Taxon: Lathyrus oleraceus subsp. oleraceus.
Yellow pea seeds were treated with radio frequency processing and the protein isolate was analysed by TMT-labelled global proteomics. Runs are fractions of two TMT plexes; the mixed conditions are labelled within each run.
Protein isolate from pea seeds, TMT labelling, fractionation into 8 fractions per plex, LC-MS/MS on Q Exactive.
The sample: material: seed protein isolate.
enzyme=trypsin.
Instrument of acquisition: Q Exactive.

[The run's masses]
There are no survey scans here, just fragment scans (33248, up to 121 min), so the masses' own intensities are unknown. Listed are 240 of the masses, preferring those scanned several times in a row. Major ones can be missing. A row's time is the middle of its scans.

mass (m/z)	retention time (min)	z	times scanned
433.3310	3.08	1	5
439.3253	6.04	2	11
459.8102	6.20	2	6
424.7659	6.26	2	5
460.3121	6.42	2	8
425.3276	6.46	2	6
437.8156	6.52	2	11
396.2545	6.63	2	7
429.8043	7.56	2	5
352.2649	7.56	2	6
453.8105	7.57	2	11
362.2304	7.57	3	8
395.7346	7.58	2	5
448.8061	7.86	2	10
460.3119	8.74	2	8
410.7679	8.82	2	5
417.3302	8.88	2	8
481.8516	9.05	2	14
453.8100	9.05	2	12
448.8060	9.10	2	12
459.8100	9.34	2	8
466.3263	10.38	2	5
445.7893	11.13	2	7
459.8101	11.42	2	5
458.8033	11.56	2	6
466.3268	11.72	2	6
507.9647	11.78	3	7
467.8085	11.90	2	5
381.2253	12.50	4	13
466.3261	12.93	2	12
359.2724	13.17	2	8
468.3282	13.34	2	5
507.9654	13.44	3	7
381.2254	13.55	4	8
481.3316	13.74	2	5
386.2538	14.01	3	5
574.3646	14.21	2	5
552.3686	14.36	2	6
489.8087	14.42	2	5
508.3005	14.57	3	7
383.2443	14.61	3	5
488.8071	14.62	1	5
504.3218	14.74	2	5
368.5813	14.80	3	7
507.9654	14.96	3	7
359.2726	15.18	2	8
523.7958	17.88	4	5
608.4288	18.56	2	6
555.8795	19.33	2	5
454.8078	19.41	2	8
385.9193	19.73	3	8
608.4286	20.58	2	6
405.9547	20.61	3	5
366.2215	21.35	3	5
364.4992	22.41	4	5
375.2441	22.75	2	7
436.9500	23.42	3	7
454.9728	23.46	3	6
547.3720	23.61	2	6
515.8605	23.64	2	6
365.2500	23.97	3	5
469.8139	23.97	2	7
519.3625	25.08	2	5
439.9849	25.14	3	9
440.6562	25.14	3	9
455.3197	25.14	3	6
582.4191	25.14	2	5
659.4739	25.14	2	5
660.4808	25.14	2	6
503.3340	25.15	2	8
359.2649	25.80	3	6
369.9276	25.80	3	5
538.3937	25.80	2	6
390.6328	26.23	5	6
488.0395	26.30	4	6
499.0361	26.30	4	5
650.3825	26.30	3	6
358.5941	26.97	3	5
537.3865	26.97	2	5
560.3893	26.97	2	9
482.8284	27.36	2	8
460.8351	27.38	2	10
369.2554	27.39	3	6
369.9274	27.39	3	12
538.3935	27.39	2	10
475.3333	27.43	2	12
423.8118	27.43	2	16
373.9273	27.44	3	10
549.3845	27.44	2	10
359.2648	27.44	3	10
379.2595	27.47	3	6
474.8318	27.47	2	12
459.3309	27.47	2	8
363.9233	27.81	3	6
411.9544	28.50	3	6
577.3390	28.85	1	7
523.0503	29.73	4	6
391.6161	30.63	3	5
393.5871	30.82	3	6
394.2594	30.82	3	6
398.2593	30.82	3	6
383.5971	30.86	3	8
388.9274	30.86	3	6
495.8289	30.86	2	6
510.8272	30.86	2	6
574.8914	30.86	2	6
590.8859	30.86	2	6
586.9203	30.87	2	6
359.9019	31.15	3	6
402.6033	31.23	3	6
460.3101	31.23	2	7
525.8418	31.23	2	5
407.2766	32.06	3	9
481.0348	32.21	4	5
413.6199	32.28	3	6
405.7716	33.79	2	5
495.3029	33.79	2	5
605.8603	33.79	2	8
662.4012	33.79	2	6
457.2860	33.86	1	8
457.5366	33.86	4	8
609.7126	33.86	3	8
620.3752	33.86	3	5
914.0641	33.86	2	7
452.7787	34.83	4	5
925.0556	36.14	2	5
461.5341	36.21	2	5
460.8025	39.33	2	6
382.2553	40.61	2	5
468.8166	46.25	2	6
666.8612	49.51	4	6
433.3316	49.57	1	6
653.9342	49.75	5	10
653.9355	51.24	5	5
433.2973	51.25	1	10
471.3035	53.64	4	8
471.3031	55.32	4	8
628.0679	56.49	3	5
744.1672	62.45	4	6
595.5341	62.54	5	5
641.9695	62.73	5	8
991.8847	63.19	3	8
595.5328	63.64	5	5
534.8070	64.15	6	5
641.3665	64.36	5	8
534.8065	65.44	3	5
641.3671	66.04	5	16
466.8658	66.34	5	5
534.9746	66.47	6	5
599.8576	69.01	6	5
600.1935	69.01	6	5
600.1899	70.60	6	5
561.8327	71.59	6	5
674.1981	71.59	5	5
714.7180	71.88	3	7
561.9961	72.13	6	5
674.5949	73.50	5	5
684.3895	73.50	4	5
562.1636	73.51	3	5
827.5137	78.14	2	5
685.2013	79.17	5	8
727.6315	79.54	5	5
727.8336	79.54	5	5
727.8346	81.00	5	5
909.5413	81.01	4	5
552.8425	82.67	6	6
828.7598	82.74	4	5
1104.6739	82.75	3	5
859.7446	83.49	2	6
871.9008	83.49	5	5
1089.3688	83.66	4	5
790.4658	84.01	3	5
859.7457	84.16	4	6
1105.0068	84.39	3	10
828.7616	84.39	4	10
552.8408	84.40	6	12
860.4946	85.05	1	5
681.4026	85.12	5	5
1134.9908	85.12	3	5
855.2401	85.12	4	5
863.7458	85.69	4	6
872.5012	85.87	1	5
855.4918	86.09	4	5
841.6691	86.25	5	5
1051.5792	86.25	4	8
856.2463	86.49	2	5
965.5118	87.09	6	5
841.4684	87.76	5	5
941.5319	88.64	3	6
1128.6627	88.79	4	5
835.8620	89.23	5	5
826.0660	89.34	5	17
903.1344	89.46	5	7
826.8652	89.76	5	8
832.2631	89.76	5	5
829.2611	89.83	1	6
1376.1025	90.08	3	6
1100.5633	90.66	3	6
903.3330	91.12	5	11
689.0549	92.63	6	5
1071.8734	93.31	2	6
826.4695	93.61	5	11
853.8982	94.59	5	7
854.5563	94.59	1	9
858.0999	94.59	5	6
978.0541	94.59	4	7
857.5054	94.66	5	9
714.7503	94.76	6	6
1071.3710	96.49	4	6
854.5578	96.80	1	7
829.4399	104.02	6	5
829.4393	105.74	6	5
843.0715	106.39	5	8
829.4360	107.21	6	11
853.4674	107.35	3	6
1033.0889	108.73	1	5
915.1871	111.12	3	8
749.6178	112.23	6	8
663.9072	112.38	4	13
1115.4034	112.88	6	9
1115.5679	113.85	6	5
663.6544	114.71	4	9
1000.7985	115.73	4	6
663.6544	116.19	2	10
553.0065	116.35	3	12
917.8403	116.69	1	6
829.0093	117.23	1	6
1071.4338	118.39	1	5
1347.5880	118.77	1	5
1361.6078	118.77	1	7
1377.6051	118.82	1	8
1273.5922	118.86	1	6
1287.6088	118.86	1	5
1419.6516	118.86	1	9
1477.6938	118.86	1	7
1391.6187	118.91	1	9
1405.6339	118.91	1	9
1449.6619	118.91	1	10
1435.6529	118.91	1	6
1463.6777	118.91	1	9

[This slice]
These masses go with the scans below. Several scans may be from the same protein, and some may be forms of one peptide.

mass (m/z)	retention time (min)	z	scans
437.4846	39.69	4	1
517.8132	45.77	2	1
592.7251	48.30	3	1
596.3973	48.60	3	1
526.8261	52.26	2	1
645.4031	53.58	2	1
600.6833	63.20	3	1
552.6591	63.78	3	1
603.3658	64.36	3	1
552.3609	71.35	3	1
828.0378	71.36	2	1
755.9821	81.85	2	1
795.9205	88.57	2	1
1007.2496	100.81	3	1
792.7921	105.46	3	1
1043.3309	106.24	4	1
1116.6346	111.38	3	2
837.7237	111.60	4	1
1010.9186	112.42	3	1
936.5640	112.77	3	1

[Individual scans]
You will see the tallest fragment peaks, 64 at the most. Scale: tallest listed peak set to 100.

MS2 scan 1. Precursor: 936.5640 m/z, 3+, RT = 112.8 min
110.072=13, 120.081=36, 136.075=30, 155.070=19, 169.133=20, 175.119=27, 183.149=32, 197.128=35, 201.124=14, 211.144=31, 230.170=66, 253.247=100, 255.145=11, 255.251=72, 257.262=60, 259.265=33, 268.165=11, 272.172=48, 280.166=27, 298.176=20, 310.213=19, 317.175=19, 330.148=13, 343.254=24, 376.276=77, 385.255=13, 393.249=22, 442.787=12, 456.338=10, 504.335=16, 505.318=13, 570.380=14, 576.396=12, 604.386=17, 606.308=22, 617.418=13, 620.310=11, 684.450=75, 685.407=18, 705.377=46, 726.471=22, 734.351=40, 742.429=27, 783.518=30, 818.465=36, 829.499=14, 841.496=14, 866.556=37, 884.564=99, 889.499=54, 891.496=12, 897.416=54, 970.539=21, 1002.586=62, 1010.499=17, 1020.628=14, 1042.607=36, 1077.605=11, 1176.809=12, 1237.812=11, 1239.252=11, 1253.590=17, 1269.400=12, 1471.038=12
Proposed peptide: [TMT6plex]-NFDVLALPLVTLVYPLYASIK[TMT6plex] (90%)
Peak identities: y1 376.276; y3 576.396; y7 1020.628; b3 606.308; b4 705.377; b5 818.465; b6 889.499; b7 1002.586; PLV internal 310.213; F immonium 120.081; Y immonium 136.075; intact tag 230.170
Likely co-fragmented peptide: [TMT6plex]-GVALDGVEGEGVNLTEPVAEAIGAAFAAWLVEK[TMT6plex], 4+, precursor 936.01. Ions: y2 505.318; b4 570.380; y3 604.386; b5 685.407; b6 742.429; b7 841.496; b8 970.539

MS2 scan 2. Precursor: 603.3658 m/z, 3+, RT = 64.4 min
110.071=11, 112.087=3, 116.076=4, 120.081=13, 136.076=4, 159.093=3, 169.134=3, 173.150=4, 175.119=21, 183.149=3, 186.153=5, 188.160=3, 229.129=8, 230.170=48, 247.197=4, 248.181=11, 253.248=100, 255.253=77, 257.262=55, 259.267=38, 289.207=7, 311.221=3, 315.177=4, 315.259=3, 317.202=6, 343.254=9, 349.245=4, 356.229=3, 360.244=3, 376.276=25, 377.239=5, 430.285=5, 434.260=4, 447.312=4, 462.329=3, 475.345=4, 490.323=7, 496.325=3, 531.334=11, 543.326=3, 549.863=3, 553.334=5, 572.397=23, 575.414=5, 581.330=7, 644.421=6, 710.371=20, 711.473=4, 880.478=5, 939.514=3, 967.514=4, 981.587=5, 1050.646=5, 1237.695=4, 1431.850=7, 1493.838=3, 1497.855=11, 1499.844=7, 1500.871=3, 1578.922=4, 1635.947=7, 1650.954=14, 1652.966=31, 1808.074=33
Proposed peptide: [TMT6plex]-FGFELGSLRPVK[TMT6plex] (99%)
Peak identities: y1 376.276; y2 475.345; y3 572.397; y8^2 549.863; y11 1431.850; b1 377.239; b2 434.260; b3 581.330; b4 710.371; b6 880.478; b7 967.514; y4-NH3 711.473; a1 349.245; a3 553.334; a7 939.514; precursor 1808.074; R-NH3 immonium 112.087; F immonium 120.081; intact tag 230.170

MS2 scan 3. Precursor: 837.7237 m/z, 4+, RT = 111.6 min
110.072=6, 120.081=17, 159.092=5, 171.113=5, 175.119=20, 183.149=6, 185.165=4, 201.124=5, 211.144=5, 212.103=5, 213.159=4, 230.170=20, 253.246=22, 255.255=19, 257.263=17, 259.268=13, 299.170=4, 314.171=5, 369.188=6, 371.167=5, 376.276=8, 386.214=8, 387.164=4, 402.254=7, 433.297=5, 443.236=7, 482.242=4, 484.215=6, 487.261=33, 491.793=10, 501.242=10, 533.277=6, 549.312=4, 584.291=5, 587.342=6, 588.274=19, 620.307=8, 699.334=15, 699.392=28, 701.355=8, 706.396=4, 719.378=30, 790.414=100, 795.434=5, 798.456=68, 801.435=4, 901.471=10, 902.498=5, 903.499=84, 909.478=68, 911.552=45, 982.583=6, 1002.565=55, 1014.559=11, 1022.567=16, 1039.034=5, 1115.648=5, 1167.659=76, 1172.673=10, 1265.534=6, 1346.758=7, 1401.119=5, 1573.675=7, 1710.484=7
Proposed peptide: [TMT6plex]-TSDSVALVIGVTGIVGNSLAEILPLPDTPGGR (90%)
Peak identities: y1 175.119; y4 386.214; y5 487.261; y7 699.334; y9 909.478; y10 1022.567; b3 533.277; b4 620.307; b5 719.378; b6 790.414; b7 903.499; b8 1002.565; b9 1115.648; b10 1172.673; y4-NH3 369.188; VA internal 171.113; LP-CO internal 183.149; LV-CO internal 185.165; VT internal 201.124; LP internal 211.144; PGG internal 212.103; LV internal 213.159; LAE internal 314.171; intact tag 230.170

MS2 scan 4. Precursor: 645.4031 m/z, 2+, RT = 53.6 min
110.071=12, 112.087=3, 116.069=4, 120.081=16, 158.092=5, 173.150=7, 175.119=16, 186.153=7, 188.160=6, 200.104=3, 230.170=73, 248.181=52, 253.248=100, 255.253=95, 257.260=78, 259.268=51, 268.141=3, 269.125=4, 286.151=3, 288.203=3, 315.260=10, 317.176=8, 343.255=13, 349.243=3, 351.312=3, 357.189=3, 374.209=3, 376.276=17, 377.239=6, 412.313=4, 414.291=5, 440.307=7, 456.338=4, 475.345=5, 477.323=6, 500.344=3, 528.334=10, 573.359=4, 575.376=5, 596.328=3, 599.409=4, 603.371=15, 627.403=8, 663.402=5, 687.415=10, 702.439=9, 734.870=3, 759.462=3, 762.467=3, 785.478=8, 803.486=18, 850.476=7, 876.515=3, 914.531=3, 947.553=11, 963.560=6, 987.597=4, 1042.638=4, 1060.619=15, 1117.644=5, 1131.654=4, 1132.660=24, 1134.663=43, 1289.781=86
Proposed peptide: [TMT6plex]-IANVWTK[TMT6plex] (90%)
Peak identities: y1 376.276; y2 477.323; y3 663.402; y4 762.467; y5 876.515; y6 947.553; b1 343.255; b2 414.291; b3 528.334; b4 627.403; b6 914.531; a1 315.260; a3 500.344; a4 599.409; intact tag 230.170

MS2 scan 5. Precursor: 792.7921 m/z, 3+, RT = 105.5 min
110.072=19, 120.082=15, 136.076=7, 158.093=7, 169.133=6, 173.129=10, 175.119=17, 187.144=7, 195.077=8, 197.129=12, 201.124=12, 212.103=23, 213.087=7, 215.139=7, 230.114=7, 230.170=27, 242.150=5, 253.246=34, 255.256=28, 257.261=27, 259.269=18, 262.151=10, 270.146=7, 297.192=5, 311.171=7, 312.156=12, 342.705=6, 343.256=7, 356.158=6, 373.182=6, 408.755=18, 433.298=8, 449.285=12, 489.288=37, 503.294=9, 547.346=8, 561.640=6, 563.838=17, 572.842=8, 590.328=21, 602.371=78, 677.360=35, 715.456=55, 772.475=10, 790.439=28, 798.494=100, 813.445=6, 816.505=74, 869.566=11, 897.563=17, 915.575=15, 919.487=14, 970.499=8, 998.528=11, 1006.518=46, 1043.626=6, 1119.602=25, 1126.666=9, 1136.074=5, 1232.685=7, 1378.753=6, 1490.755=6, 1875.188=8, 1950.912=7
Proposed peptide: [TMT6plex]-TSALLTVQTLLSELSSLQSR (99%)
Peak identities: y1 175.119; y2 262.151; y4 503.294; y5 590.328; y6 677.360; y7 790.439; y8 919.487; y9 1006.518; y10 1119.602; y11 1232.685; b3 489.288; b4 602.371; b5 715.456; b6 816.505; b7 915.575; b8 1043.626; y1-NH3 158.093; y3-NH3 373.182; b6-H2O 798.494; b7-H2O 897.563; b9-H2O 1126.666; TV-CO internal 173.129; LT-CO internal 187.144; LT-H2O internal 197.129; TV internal 201.124; QT-H2O internal 212.103; LT internal 215.139; QT internal 230.114; LQ internal 242.150; intact tag 230.170

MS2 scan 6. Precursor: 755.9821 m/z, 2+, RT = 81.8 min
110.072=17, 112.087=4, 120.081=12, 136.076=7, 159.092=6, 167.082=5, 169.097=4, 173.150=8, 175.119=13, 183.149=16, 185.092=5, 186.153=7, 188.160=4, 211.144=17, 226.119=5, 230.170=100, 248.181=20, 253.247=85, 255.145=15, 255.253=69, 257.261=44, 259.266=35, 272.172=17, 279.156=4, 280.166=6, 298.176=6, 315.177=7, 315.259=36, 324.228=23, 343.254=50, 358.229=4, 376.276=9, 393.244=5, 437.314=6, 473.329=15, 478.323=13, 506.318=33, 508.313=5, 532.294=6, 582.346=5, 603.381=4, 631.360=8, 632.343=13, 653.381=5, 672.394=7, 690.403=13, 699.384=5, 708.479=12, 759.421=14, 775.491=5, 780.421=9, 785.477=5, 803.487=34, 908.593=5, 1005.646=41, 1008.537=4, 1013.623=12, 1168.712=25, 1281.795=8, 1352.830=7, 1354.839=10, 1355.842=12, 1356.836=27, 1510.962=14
Proposed peptide: [TMT6plex]-LYPSLPILLPR (99%)
Peak identities: y1 175.119; y2 272.172; y6 708.479; y8 908.593; y9 1005.646; y10 1168.712; b1 343.254; b2 506.318; b4 690.403; b5 803.487; b7 1013.623; y2-NH3 255.145; b4-H2O 672.394; b5-H2O 785.477; a1 315.259; a2 478.323; a5 775.491; precursor 1510.962; PSL-H2O internal 280.166; PSL internal 298.176; LPI internal 324.228; LPIL internal 437.314; PSLPI internal 508.313; R-NH3 immonium 112.087; Y immonium 136.076; intact tag 230.170

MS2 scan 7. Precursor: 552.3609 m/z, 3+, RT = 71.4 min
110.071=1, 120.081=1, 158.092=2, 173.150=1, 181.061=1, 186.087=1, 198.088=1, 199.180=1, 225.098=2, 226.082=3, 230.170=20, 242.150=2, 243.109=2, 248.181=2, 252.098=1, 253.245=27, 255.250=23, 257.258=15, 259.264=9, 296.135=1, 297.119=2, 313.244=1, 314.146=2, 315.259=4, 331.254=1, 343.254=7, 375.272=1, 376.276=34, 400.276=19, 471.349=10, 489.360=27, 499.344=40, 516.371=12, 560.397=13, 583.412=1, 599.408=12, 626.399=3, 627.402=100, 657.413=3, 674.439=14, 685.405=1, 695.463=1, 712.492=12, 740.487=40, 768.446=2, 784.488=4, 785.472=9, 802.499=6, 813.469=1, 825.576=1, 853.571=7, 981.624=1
Proposed peptide: [TMT6plex]-IGVQIIQNALK[TMT6plex] (99%)
Peak identities: y1 376.276; y2 489.360; y3 560.397; y4 674.439; y5 802.499; b1 343.254; b2 400.276; b3 499.344; b4 627.402; b5 740.487; b6 853.571; b7 981.624; y4-NH3 657.413; y5-NH3 785.472; a1 315.259; a3 471.349; a4 599.408; a5 712.492; a6 825.576; NA-CO internal 158.092; NA internal 186.087; QI internal 242.150; QN internal 243.109; QNA internal 314.146; intact tag 230.170

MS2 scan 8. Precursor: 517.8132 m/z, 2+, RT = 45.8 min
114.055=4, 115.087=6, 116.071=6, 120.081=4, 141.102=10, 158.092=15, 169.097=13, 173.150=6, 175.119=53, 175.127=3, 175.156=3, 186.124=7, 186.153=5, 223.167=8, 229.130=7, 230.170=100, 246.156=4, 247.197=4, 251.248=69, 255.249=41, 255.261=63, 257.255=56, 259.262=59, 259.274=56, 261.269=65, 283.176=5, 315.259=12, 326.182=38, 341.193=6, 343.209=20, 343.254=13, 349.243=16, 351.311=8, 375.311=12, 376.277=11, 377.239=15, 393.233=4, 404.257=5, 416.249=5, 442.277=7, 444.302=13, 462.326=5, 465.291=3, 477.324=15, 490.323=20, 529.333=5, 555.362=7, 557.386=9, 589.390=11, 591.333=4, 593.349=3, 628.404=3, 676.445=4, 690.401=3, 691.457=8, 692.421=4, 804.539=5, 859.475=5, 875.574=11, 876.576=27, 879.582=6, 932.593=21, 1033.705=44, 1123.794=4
Proposed peptide: [TMT6plex]-SYIPLGR (30%); else [TMT6plex]-SYIPIGR (30%)
Peak identities, assuming the first: y1 175.119; y4 442.277; y5 555.362; b3 593.349; b4 690.401; y1-NH3 158.092; intact tag 230.170

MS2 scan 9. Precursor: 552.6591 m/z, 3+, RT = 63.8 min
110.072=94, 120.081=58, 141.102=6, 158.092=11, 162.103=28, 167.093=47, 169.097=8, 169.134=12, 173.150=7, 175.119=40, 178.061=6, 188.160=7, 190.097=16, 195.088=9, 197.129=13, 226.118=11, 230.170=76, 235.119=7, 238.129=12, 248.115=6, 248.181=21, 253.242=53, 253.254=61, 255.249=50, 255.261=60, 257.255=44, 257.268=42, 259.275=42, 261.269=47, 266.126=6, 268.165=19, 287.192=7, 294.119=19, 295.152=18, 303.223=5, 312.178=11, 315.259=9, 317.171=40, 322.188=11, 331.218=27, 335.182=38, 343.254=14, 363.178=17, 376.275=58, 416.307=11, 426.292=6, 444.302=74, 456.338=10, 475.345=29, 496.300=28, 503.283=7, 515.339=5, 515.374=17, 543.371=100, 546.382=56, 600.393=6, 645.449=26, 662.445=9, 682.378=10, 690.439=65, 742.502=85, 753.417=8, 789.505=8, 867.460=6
Proposed peptide: [TMT6plex]-TLVFVNAWAIHR (99%)
Peak identities: y1 175.119; y2 312.178; y4 496.300; y5 682.378; y6 753.417; y7 867.460; b1 331.218; b2 444.302; b3 543.371; b4 690.439; b5 789.505; y1-NH3 158.092; y2-NH3 295.152; b2-H2O 426.292; a1 303.223; a2 416.307; a3 515.374; a4 662.445; AIH internal 322.188; H immonium 110.072; F immonium 120.081; intact tag 230.170

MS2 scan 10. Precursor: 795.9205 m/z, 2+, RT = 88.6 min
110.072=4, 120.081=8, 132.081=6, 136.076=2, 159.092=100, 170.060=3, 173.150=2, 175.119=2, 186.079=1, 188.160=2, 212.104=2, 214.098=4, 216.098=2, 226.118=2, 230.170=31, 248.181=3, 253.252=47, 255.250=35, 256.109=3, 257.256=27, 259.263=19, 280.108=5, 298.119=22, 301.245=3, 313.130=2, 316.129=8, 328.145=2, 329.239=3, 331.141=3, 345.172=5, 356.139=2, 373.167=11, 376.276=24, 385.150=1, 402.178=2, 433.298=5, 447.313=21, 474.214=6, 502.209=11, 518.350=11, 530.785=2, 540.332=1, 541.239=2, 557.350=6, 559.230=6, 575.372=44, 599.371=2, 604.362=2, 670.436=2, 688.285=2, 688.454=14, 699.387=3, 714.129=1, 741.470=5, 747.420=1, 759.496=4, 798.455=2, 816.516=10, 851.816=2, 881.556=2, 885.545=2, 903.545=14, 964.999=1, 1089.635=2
Proposed peptide: [Acetyl]-SWWWSGAIGAAK[TMT6plex] (99%)
Peak identities: y1 376.276; y2 447.313; y3 518.350; y4 575.372; y5 688.454; y6 759.496; y7 816.516; y8 903.545; y9 1089.635; b2 316.129; b3 502.209; b4 688.285; y8-H2O 885.545; b2-H2O 298.119; a3 474.214; SGA internal 216.098; WSG-H2O internal 313.130; WSG internal 331.141; WW-CO internal 345.172; WW internal 373.167; WSGA internal 402.178; W immonium 159.092; intact tag 230.170

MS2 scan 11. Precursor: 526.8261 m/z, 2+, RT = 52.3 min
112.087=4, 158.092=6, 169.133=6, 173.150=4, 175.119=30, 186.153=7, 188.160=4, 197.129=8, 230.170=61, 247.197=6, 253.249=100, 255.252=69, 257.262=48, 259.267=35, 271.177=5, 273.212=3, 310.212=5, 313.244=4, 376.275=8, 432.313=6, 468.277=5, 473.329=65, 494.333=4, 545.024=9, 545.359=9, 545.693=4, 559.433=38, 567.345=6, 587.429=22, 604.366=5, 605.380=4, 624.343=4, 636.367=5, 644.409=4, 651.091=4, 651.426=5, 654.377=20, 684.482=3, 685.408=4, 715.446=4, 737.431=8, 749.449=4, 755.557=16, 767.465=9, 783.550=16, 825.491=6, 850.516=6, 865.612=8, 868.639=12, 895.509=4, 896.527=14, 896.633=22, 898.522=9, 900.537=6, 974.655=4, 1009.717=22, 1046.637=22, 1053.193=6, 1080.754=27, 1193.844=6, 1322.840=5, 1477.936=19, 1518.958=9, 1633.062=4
Proposed peptide: unassigned
Part of the spectrum fits: [TMT6plex]-K[TMT6plex]PVILALARPDPK[TMT6plex], 4+, precursor 527.10. Ions: y1 376.275; y2 473.329; b2 684.482; y4 685.408; b3 783.550; b4 896.633; b5 1009.717; b6 1080.754; b7 1193.844; y10 1322.840; y12 1518.958; b11 1633.062

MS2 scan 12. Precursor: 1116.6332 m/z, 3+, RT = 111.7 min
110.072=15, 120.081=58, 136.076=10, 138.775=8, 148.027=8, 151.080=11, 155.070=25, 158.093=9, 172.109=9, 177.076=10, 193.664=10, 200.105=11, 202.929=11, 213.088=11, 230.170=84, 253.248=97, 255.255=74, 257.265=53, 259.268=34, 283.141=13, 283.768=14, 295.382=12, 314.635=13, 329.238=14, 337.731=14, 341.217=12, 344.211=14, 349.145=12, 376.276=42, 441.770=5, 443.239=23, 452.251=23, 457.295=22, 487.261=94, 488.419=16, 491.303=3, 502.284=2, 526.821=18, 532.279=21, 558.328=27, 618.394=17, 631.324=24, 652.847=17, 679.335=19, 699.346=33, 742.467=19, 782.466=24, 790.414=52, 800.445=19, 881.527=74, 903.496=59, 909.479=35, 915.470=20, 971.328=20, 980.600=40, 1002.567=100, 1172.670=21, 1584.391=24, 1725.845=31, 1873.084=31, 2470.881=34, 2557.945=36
The same neutral mass as scan 3, at another charge and at about the same time. Shared peaks include that scan's b6, b7, b8, b10, y5, y7 and y9.
Proposed peptide: [TMT6plex]-TSDSVALVIGVTGIVGNSLAEILPLPDTPGGR (60%)
Peak identities: y5 487.261; y7 699.346; y9 909.479; b6 790.414; b7 903.496; b8 1002.567; b10 1172.670; y1-NH3 158.093; intact tag 230.170

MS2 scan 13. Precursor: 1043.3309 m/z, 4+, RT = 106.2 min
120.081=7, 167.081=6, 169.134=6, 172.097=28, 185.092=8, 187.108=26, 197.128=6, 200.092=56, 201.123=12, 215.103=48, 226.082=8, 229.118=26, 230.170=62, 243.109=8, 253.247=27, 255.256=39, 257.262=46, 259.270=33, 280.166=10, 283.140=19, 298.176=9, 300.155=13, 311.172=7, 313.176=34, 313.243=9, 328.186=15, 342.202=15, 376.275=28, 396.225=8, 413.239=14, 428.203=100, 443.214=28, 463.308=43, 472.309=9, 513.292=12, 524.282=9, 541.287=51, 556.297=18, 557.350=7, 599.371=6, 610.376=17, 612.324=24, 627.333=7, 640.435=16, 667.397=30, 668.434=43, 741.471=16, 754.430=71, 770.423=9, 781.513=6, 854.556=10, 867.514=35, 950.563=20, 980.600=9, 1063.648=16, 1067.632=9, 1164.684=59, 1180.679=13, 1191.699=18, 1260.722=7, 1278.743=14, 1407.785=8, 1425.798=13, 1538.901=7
Proposed peptide: unidentified

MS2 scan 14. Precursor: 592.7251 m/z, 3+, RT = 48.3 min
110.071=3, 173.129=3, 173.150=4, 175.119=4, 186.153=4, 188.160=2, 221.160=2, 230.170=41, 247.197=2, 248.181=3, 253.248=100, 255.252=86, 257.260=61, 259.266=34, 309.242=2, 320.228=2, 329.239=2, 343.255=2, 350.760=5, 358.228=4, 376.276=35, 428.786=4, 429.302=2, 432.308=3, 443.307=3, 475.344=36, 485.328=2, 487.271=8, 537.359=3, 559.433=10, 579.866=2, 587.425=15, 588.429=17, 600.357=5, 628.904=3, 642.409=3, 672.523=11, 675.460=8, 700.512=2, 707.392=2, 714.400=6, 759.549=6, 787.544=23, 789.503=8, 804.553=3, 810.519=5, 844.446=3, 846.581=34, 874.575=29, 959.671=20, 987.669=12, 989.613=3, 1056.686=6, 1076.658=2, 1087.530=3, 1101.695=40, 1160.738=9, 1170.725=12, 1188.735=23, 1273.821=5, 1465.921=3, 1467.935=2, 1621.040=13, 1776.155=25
Proposed peptide: [TMT6plex]-K[TMT6plex]ISSINSIVK[TMT6plex] (99%)
Peak identities: y1 376.276; y2 475.344; y3 588.429; y4 675.460; y5 789.503; y7 989.613; y8 1076.658; b1 587.425; b2 700.512; b2^2 350.760; b3 787.544; b4 874.575; b5 987.669; b6 1101.695; b7 1188.735; b4-H2O^2 428.786; b5-H2O^2 485.328; b7-H2O 1170.725; b8-H2O^2 642.409; a1 559.433; a2 672.523; a3 759.549; a4 846.581; a5 959.671; a7 1160.738; precursor 1776.155; intact tag 230.170

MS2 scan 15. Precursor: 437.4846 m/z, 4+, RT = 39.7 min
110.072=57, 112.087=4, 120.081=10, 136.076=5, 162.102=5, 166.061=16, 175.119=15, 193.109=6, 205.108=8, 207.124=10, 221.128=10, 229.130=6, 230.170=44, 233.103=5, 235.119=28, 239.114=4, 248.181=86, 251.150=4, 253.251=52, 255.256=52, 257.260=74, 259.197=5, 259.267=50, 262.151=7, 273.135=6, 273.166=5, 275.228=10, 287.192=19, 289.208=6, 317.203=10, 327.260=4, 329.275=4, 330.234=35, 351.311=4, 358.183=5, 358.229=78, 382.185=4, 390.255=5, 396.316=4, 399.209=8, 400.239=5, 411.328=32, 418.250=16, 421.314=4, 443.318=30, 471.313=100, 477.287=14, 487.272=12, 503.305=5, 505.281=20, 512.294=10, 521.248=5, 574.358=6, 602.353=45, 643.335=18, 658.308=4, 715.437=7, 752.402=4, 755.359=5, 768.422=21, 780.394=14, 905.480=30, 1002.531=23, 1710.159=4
Proposed peptide: [TMT6plex]-STSLTFTHMLHSR (99%)
Peak identities: y1 175.119; y2 262.151; y3 399.209; y4 512.294; y5 643.335; y6 780.394; b1 317.203; b2 418.250; b3 505.281; y3-NH3 382.185; b2-H2O 400.239; b3-H2O 487.272; a1 289.208; a2 390.255; a3 477.287; H immonium 110.072; R-NH3 immonium 112.087; F immonium 120.081; intact tag 230.170

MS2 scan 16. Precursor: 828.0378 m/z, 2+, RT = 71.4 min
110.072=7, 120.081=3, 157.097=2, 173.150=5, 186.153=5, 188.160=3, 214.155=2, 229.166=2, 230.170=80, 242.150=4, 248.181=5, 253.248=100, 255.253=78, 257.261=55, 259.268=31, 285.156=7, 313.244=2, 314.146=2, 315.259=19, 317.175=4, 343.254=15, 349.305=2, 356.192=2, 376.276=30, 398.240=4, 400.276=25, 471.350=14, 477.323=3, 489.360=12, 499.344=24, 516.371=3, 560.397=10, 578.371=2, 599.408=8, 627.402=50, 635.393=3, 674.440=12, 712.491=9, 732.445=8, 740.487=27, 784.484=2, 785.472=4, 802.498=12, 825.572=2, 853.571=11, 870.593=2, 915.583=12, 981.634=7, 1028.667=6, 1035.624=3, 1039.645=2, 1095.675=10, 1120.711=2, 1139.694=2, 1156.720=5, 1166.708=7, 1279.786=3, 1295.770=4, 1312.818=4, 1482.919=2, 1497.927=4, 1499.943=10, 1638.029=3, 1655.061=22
The same neutral mass as scan 7, at another charge and at about the same time. Shared peaks include that scan's b5, b6, b7, y1, y2, y3, y4 and y5.
Proposed peptide: [TMT6plex]-IGVQIIQNALK[TMT6plex] (99%)
Peak identities: y1 376.276; y2 489.360; y3 560.397; y4 674.440; y5 802.498; y6 915.583; y7 1028.667; y8 1156.720; y10 1312.818; b1 343.254; b2 400.276; b3 499.344; b4 627.402; b5 740.487; b6 853.571; b7 981.634; b8 1095.675; b9 1166.708; b10 1279.786; y5-NH3 785.472; y8-NH3 1139.694; a1 315.259; a3 471.350; a4 599.408; a5 712.491; a6 825.572; precursor 1655.061; GVQ internal 285.156; QNA internal 314.146; IQN internal 356.192; GVQI internal 398.240; intact tag 230.170

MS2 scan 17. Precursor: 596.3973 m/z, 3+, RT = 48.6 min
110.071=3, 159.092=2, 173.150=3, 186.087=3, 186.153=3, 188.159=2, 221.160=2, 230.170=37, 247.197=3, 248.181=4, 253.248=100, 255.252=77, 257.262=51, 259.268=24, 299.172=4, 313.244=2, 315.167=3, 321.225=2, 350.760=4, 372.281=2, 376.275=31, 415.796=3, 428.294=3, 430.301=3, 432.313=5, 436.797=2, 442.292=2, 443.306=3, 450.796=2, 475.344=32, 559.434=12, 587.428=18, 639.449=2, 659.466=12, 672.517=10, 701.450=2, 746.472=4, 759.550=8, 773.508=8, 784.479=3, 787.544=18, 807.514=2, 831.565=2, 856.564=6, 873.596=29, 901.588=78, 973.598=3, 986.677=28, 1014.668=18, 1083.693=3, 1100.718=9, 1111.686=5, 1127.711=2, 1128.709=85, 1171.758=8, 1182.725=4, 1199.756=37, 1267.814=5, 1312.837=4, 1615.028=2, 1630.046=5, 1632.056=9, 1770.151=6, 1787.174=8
Proposed peptide: [TMT6plex]-K[TMT6plex]ISNINAIVK[TMT6plex] (99%)
Peak identities: y1 376.275; y2 475.344; y4 659.466; y5 773.508; b1 587.428; b2^2 350.760; b3 787.544; b4 901.588; b5 1014.668; b6 1128.709; b7 1199.756; b8 1312.837; b4-H2O^2 442.292; b6-NH3 1111.686; b7-NH3 1182.725; a1 559.434; a2 672.517; a3 759.550; a4 873.596; a5 986.677; a6 1100.718; a7 1171.758; precursor 1787.174; NA internal 186.087; INA internal 299.172; ISN internal 315.167; intact tag 230.170

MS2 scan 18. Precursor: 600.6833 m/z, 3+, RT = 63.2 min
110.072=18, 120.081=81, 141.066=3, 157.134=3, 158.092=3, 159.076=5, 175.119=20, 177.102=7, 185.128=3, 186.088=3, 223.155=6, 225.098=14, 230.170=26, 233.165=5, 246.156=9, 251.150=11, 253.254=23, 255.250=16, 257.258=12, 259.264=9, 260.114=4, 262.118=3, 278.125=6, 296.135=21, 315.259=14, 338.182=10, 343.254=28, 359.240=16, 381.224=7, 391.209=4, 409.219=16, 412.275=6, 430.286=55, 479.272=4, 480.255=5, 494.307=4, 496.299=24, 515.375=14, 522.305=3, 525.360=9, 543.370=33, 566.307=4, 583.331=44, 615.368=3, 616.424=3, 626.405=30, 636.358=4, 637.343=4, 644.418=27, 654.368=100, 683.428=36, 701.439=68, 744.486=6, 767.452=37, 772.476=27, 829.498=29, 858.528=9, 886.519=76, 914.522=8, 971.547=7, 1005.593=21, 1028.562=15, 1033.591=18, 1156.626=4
Proposed peptide: [TMT6plex]-ISITGAGGFIASHLAR (50%); else [TMT6plex]-ISITGAGGFIASHIAR (50%)
Peak identities, assuming the first: y1 175.119; y2 246.156; y3 359.240; y4 496.299; y5 583.331; y6 654.368; y7 767.452; y8 914.522; y9 971.547; y10 1028.562; y12 1156.626; b1 343.254; b2 430.286; b3 543.370; b4 644.418; b5 701.439; b6 772.476; b7 829.498; b8 886.519; b9 1033.591; y1-NH3 158.092; y4-NH3 479.272; y5-NH3 566.307; y6-H2O 636.358; y6-NH3 637.343; b2-H2O 412.275; b3-H2O 525.360; b4-H2O 626.405; b5-H2O 683.428; a1 315.259; a3 515.375; a4 616.424; a6 744.486; a8 858.528; a9 1005.593; TG-H2O internal 141.066; IA-CO internal 157.134; TG internal 159.076; IA internal 185.128; GAG internal 186.088; HL-CO internal 223.155; SH internal 225.098; HL internal 251.150; GGF internal 262.118; ASH-H2O internal 278.125; ASH internal 296.135; SHL internal 338.182; IASH internal 409.219; H immonium 110.072; F immonium 120.081; intact tag 230.170

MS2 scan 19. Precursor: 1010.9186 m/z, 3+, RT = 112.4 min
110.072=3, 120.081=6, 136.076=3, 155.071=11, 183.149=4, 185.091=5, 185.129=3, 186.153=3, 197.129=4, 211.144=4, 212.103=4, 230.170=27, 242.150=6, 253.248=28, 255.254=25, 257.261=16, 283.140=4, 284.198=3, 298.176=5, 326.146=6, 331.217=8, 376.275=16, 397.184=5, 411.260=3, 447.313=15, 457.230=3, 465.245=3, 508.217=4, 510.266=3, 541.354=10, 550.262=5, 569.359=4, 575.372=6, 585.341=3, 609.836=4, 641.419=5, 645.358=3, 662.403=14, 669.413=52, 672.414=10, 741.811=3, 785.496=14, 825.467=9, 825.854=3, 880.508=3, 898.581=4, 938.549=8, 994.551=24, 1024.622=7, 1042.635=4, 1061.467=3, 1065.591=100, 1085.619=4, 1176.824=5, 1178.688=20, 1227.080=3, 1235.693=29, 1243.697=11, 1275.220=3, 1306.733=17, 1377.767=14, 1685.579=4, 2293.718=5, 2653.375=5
Proposed peptide: [TMT6plex]-TPIQPNNALGAAIAILGTFLYSQAK[TMT6plex] (99%)
Peak identities: y1 376.275; y2 447.313; y3 575.372; y4 662.403; y5 825.467; y6 938.549; y7 1085.619; y9 1243.697; b1 331.217; b3 541.354; b4 669.413; b6 880.508; b7 994.551; b8 1065.591; b10 1235.693; b11 1306.733; b12 1377.767; a4 641.419; PI-CO internal 183.149; AL internal 185.129; PI internal 211.144; PN internal 212.103; IQ internal 242.150; ILG internal 284.198; PNN internal 326.146; PNNA internal 397.184; PNNAL internal 510.266; F immonium 120.081; Y immonium 136.076; intact tag 230.170

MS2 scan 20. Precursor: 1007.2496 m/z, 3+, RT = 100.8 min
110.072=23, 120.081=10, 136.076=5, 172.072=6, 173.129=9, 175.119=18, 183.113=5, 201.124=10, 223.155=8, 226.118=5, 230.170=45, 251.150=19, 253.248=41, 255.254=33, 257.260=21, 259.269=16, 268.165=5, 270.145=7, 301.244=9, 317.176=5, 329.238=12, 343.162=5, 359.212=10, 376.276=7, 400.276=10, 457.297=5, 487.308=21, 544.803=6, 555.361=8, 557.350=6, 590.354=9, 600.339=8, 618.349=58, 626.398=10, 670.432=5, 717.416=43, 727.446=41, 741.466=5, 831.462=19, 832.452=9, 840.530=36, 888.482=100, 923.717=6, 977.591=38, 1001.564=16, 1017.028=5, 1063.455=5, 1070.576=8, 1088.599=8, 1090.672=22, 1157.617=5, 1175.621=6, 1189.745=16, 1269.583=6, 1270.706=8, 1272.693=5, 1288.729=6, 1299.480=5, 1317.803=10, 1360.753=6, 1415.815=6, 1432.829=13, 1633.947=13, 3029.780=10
Proposed peptide: [TMT6plex]-VASMVNGLSSLVSLDQVLHLTAGPILR (99%)
Peak identities: y1 175.119; y5 555.361; y6 626.398; y7 727.446; y8 840.530; y9 977.591; y10 1090.672; y11 1189.745; y12 1317.803; y13 1432.829; b1 329.238; b2 400.276; b3 487.308; b4 618.349; b5 717.416; b6 831.462; b7 888.482; b8 1001.564; b9 1088.599; b10 1175.621; b4-H2O 600.339; b10-H2O 1157.617; b11-H2O 1270.706; a1 301.244; a4 590.354; NG internal 172.072; LS-CO internal 173.129; LS-H2O internal 183.113; LS internal 201.124; LH-CO internal 223.155; AGP internal 226.118; LH internal 251.150; GPI internal 268.165; DQV internal 343.162; H immonium 110.072; intact tag 230.170

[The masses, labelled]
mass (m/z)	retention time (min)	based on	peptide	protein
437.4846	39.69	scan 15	[TMT6plex]-STSLTFTHMLHSR	Stress-response A/B barrel domain-containing protein (A0A9D4X7K7)
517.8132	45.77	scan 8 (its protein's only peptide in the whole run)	[TMT6plex]-SYIPLGR (only a guess)	Protein argonaute PNH1 (A0A9D5BKP3), if the peptide is right (rests on one peptide)
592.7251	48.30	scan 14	[TMT6plex]-K[TMT6plex]ISSINSIVK[TMT6plex]	a variant or close relative of Chaperonin CPN60-2, mitochondrial (A0A9D5ABC0)
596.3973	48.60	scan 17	[TMT6plex]-K[TMT6plex]ISNINAIVK[TMT6plex]	Chaperonin CPN60-2, mitochondrial (A0A9D5ABC0)
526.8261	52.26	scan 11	not assigned	-
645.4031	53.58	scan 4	[TMT6plex]-IANVWTK[TMT6plex]	Sorting nexin 2B (A0A9D5B8Z7)
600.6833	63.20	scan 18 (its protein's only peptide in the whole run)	[TMT6plex]-ISITGAGGFIASHLAR (I or L uncertain)	NAD-dependent epimerase/dehydratase domain-containing protein (A0A9D4XS35) (rests on one peptide)
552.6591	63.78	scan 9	[TMT6plex]-TLVFVNAWAIHR	Cytochrome P450 (A0A9D5B4E5)
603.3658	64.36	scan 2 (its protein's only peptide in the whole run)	[TMT6plex]-FGFELGSLRPVK[TMT6plex]	Glutamate--cysteine ligase (A0A9D4VHD1) (rests on one peptide)
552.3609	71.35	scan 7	[TMT6plex]-IGVQIIQNALK[TMT6plex]	Chaperonin CPN60-2, mitochondrial (A0A9D5ABC0)
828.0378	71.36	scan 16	[TMT6plex]-IGVQIIQNALK[TMT6plex]	Chaperonin CPN60-2, mitochondrial (A0A9D5ABC0)
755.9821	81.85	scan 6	[TMT6plex]-LYPSLPILLPR	Cytochrome P450 (A0A9D5B4E5)
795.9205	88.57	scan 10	[Acetyl]-SWWWSGAIGAAK[TMT6plex]	Mitochondrial peripheral inner membrane protein (A0A9D4WPD0)
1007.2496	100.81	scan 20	[TMT6plex]-VASMVNGLSSLVSLDQVLHLTAGPILR	Stress-response A/B barrel domain-containing protein (A0A9D4X7K7)
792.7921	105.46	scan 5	[TMT6plex]-TSALLTVQTLLSELSSLQSR	Sorting nexin 2B (A0A9D5B8Z7)
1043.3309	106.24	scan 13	not assigned	-
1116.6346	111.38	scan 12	[TMT6plex]-TSDSVALVIGVTGIVGNSLAEILPLPDTPGGR (uncertain)	Mitochondrial peripheral inner membrane protein (A0A9D4WPD0), if the peptide is right
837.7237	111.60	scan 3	[TMT6plex]-TSDSVALVIGVTGIVGNSLAEILPLPDTPGGR	Mitochondrial peripheral inner membrane protein (A0A9D4WPD0)
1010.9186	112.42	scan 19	[TMT6plex]-TPIQPNNALGAAIAILGTFLYSQAK[TMT6plex]	Glycerol-3-phosphate O-acyltransferase 2 (A0A9D5APF7)
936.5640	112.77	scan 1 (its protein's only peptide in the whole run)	[TMT6plex]-NFDVLALPLVTLVYPLYASIK[TMT6plex]	HVA22-like protein (A0A9D4YH59) (rests on one peptide)

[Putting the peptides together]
- Scans 3 and 10: 2 peptides of Mitochondrial peripheral inner membrane protein (KIW84_051391, A0A9D4WPD0). These scans cover residues 2-13 and 24-55 of its 392 residues. Scan 12 may belong here too.
- Scans 4 and 5: 2 peptides of Sorting nexin 2B (KIW84_021753, A0A9D5B8Z7). These scans cover residues 456-475 and 558-564 of its 577 residues.
- Scans 6 and 9: 2 peptides of Cytochrome P450 (KIW84_021764, A0A9D5B4E5). These scans cover residues 365-375 and 392-403 of its 504 residues.
- Scans 7, 14, 16 and 17: 3 peptides of Chaperonin CPN60-2, mitochondrial (KIW84_064624, A0A9D5ABC0) or of its close relatives.
- Scans 15 and 20: 2 peptides of Stress-response A/B barrel domain-containing protein (KIW84_040625, A0A9D4X7K7). These scans cover residues 65-91 and 94-106 of its 263 residues.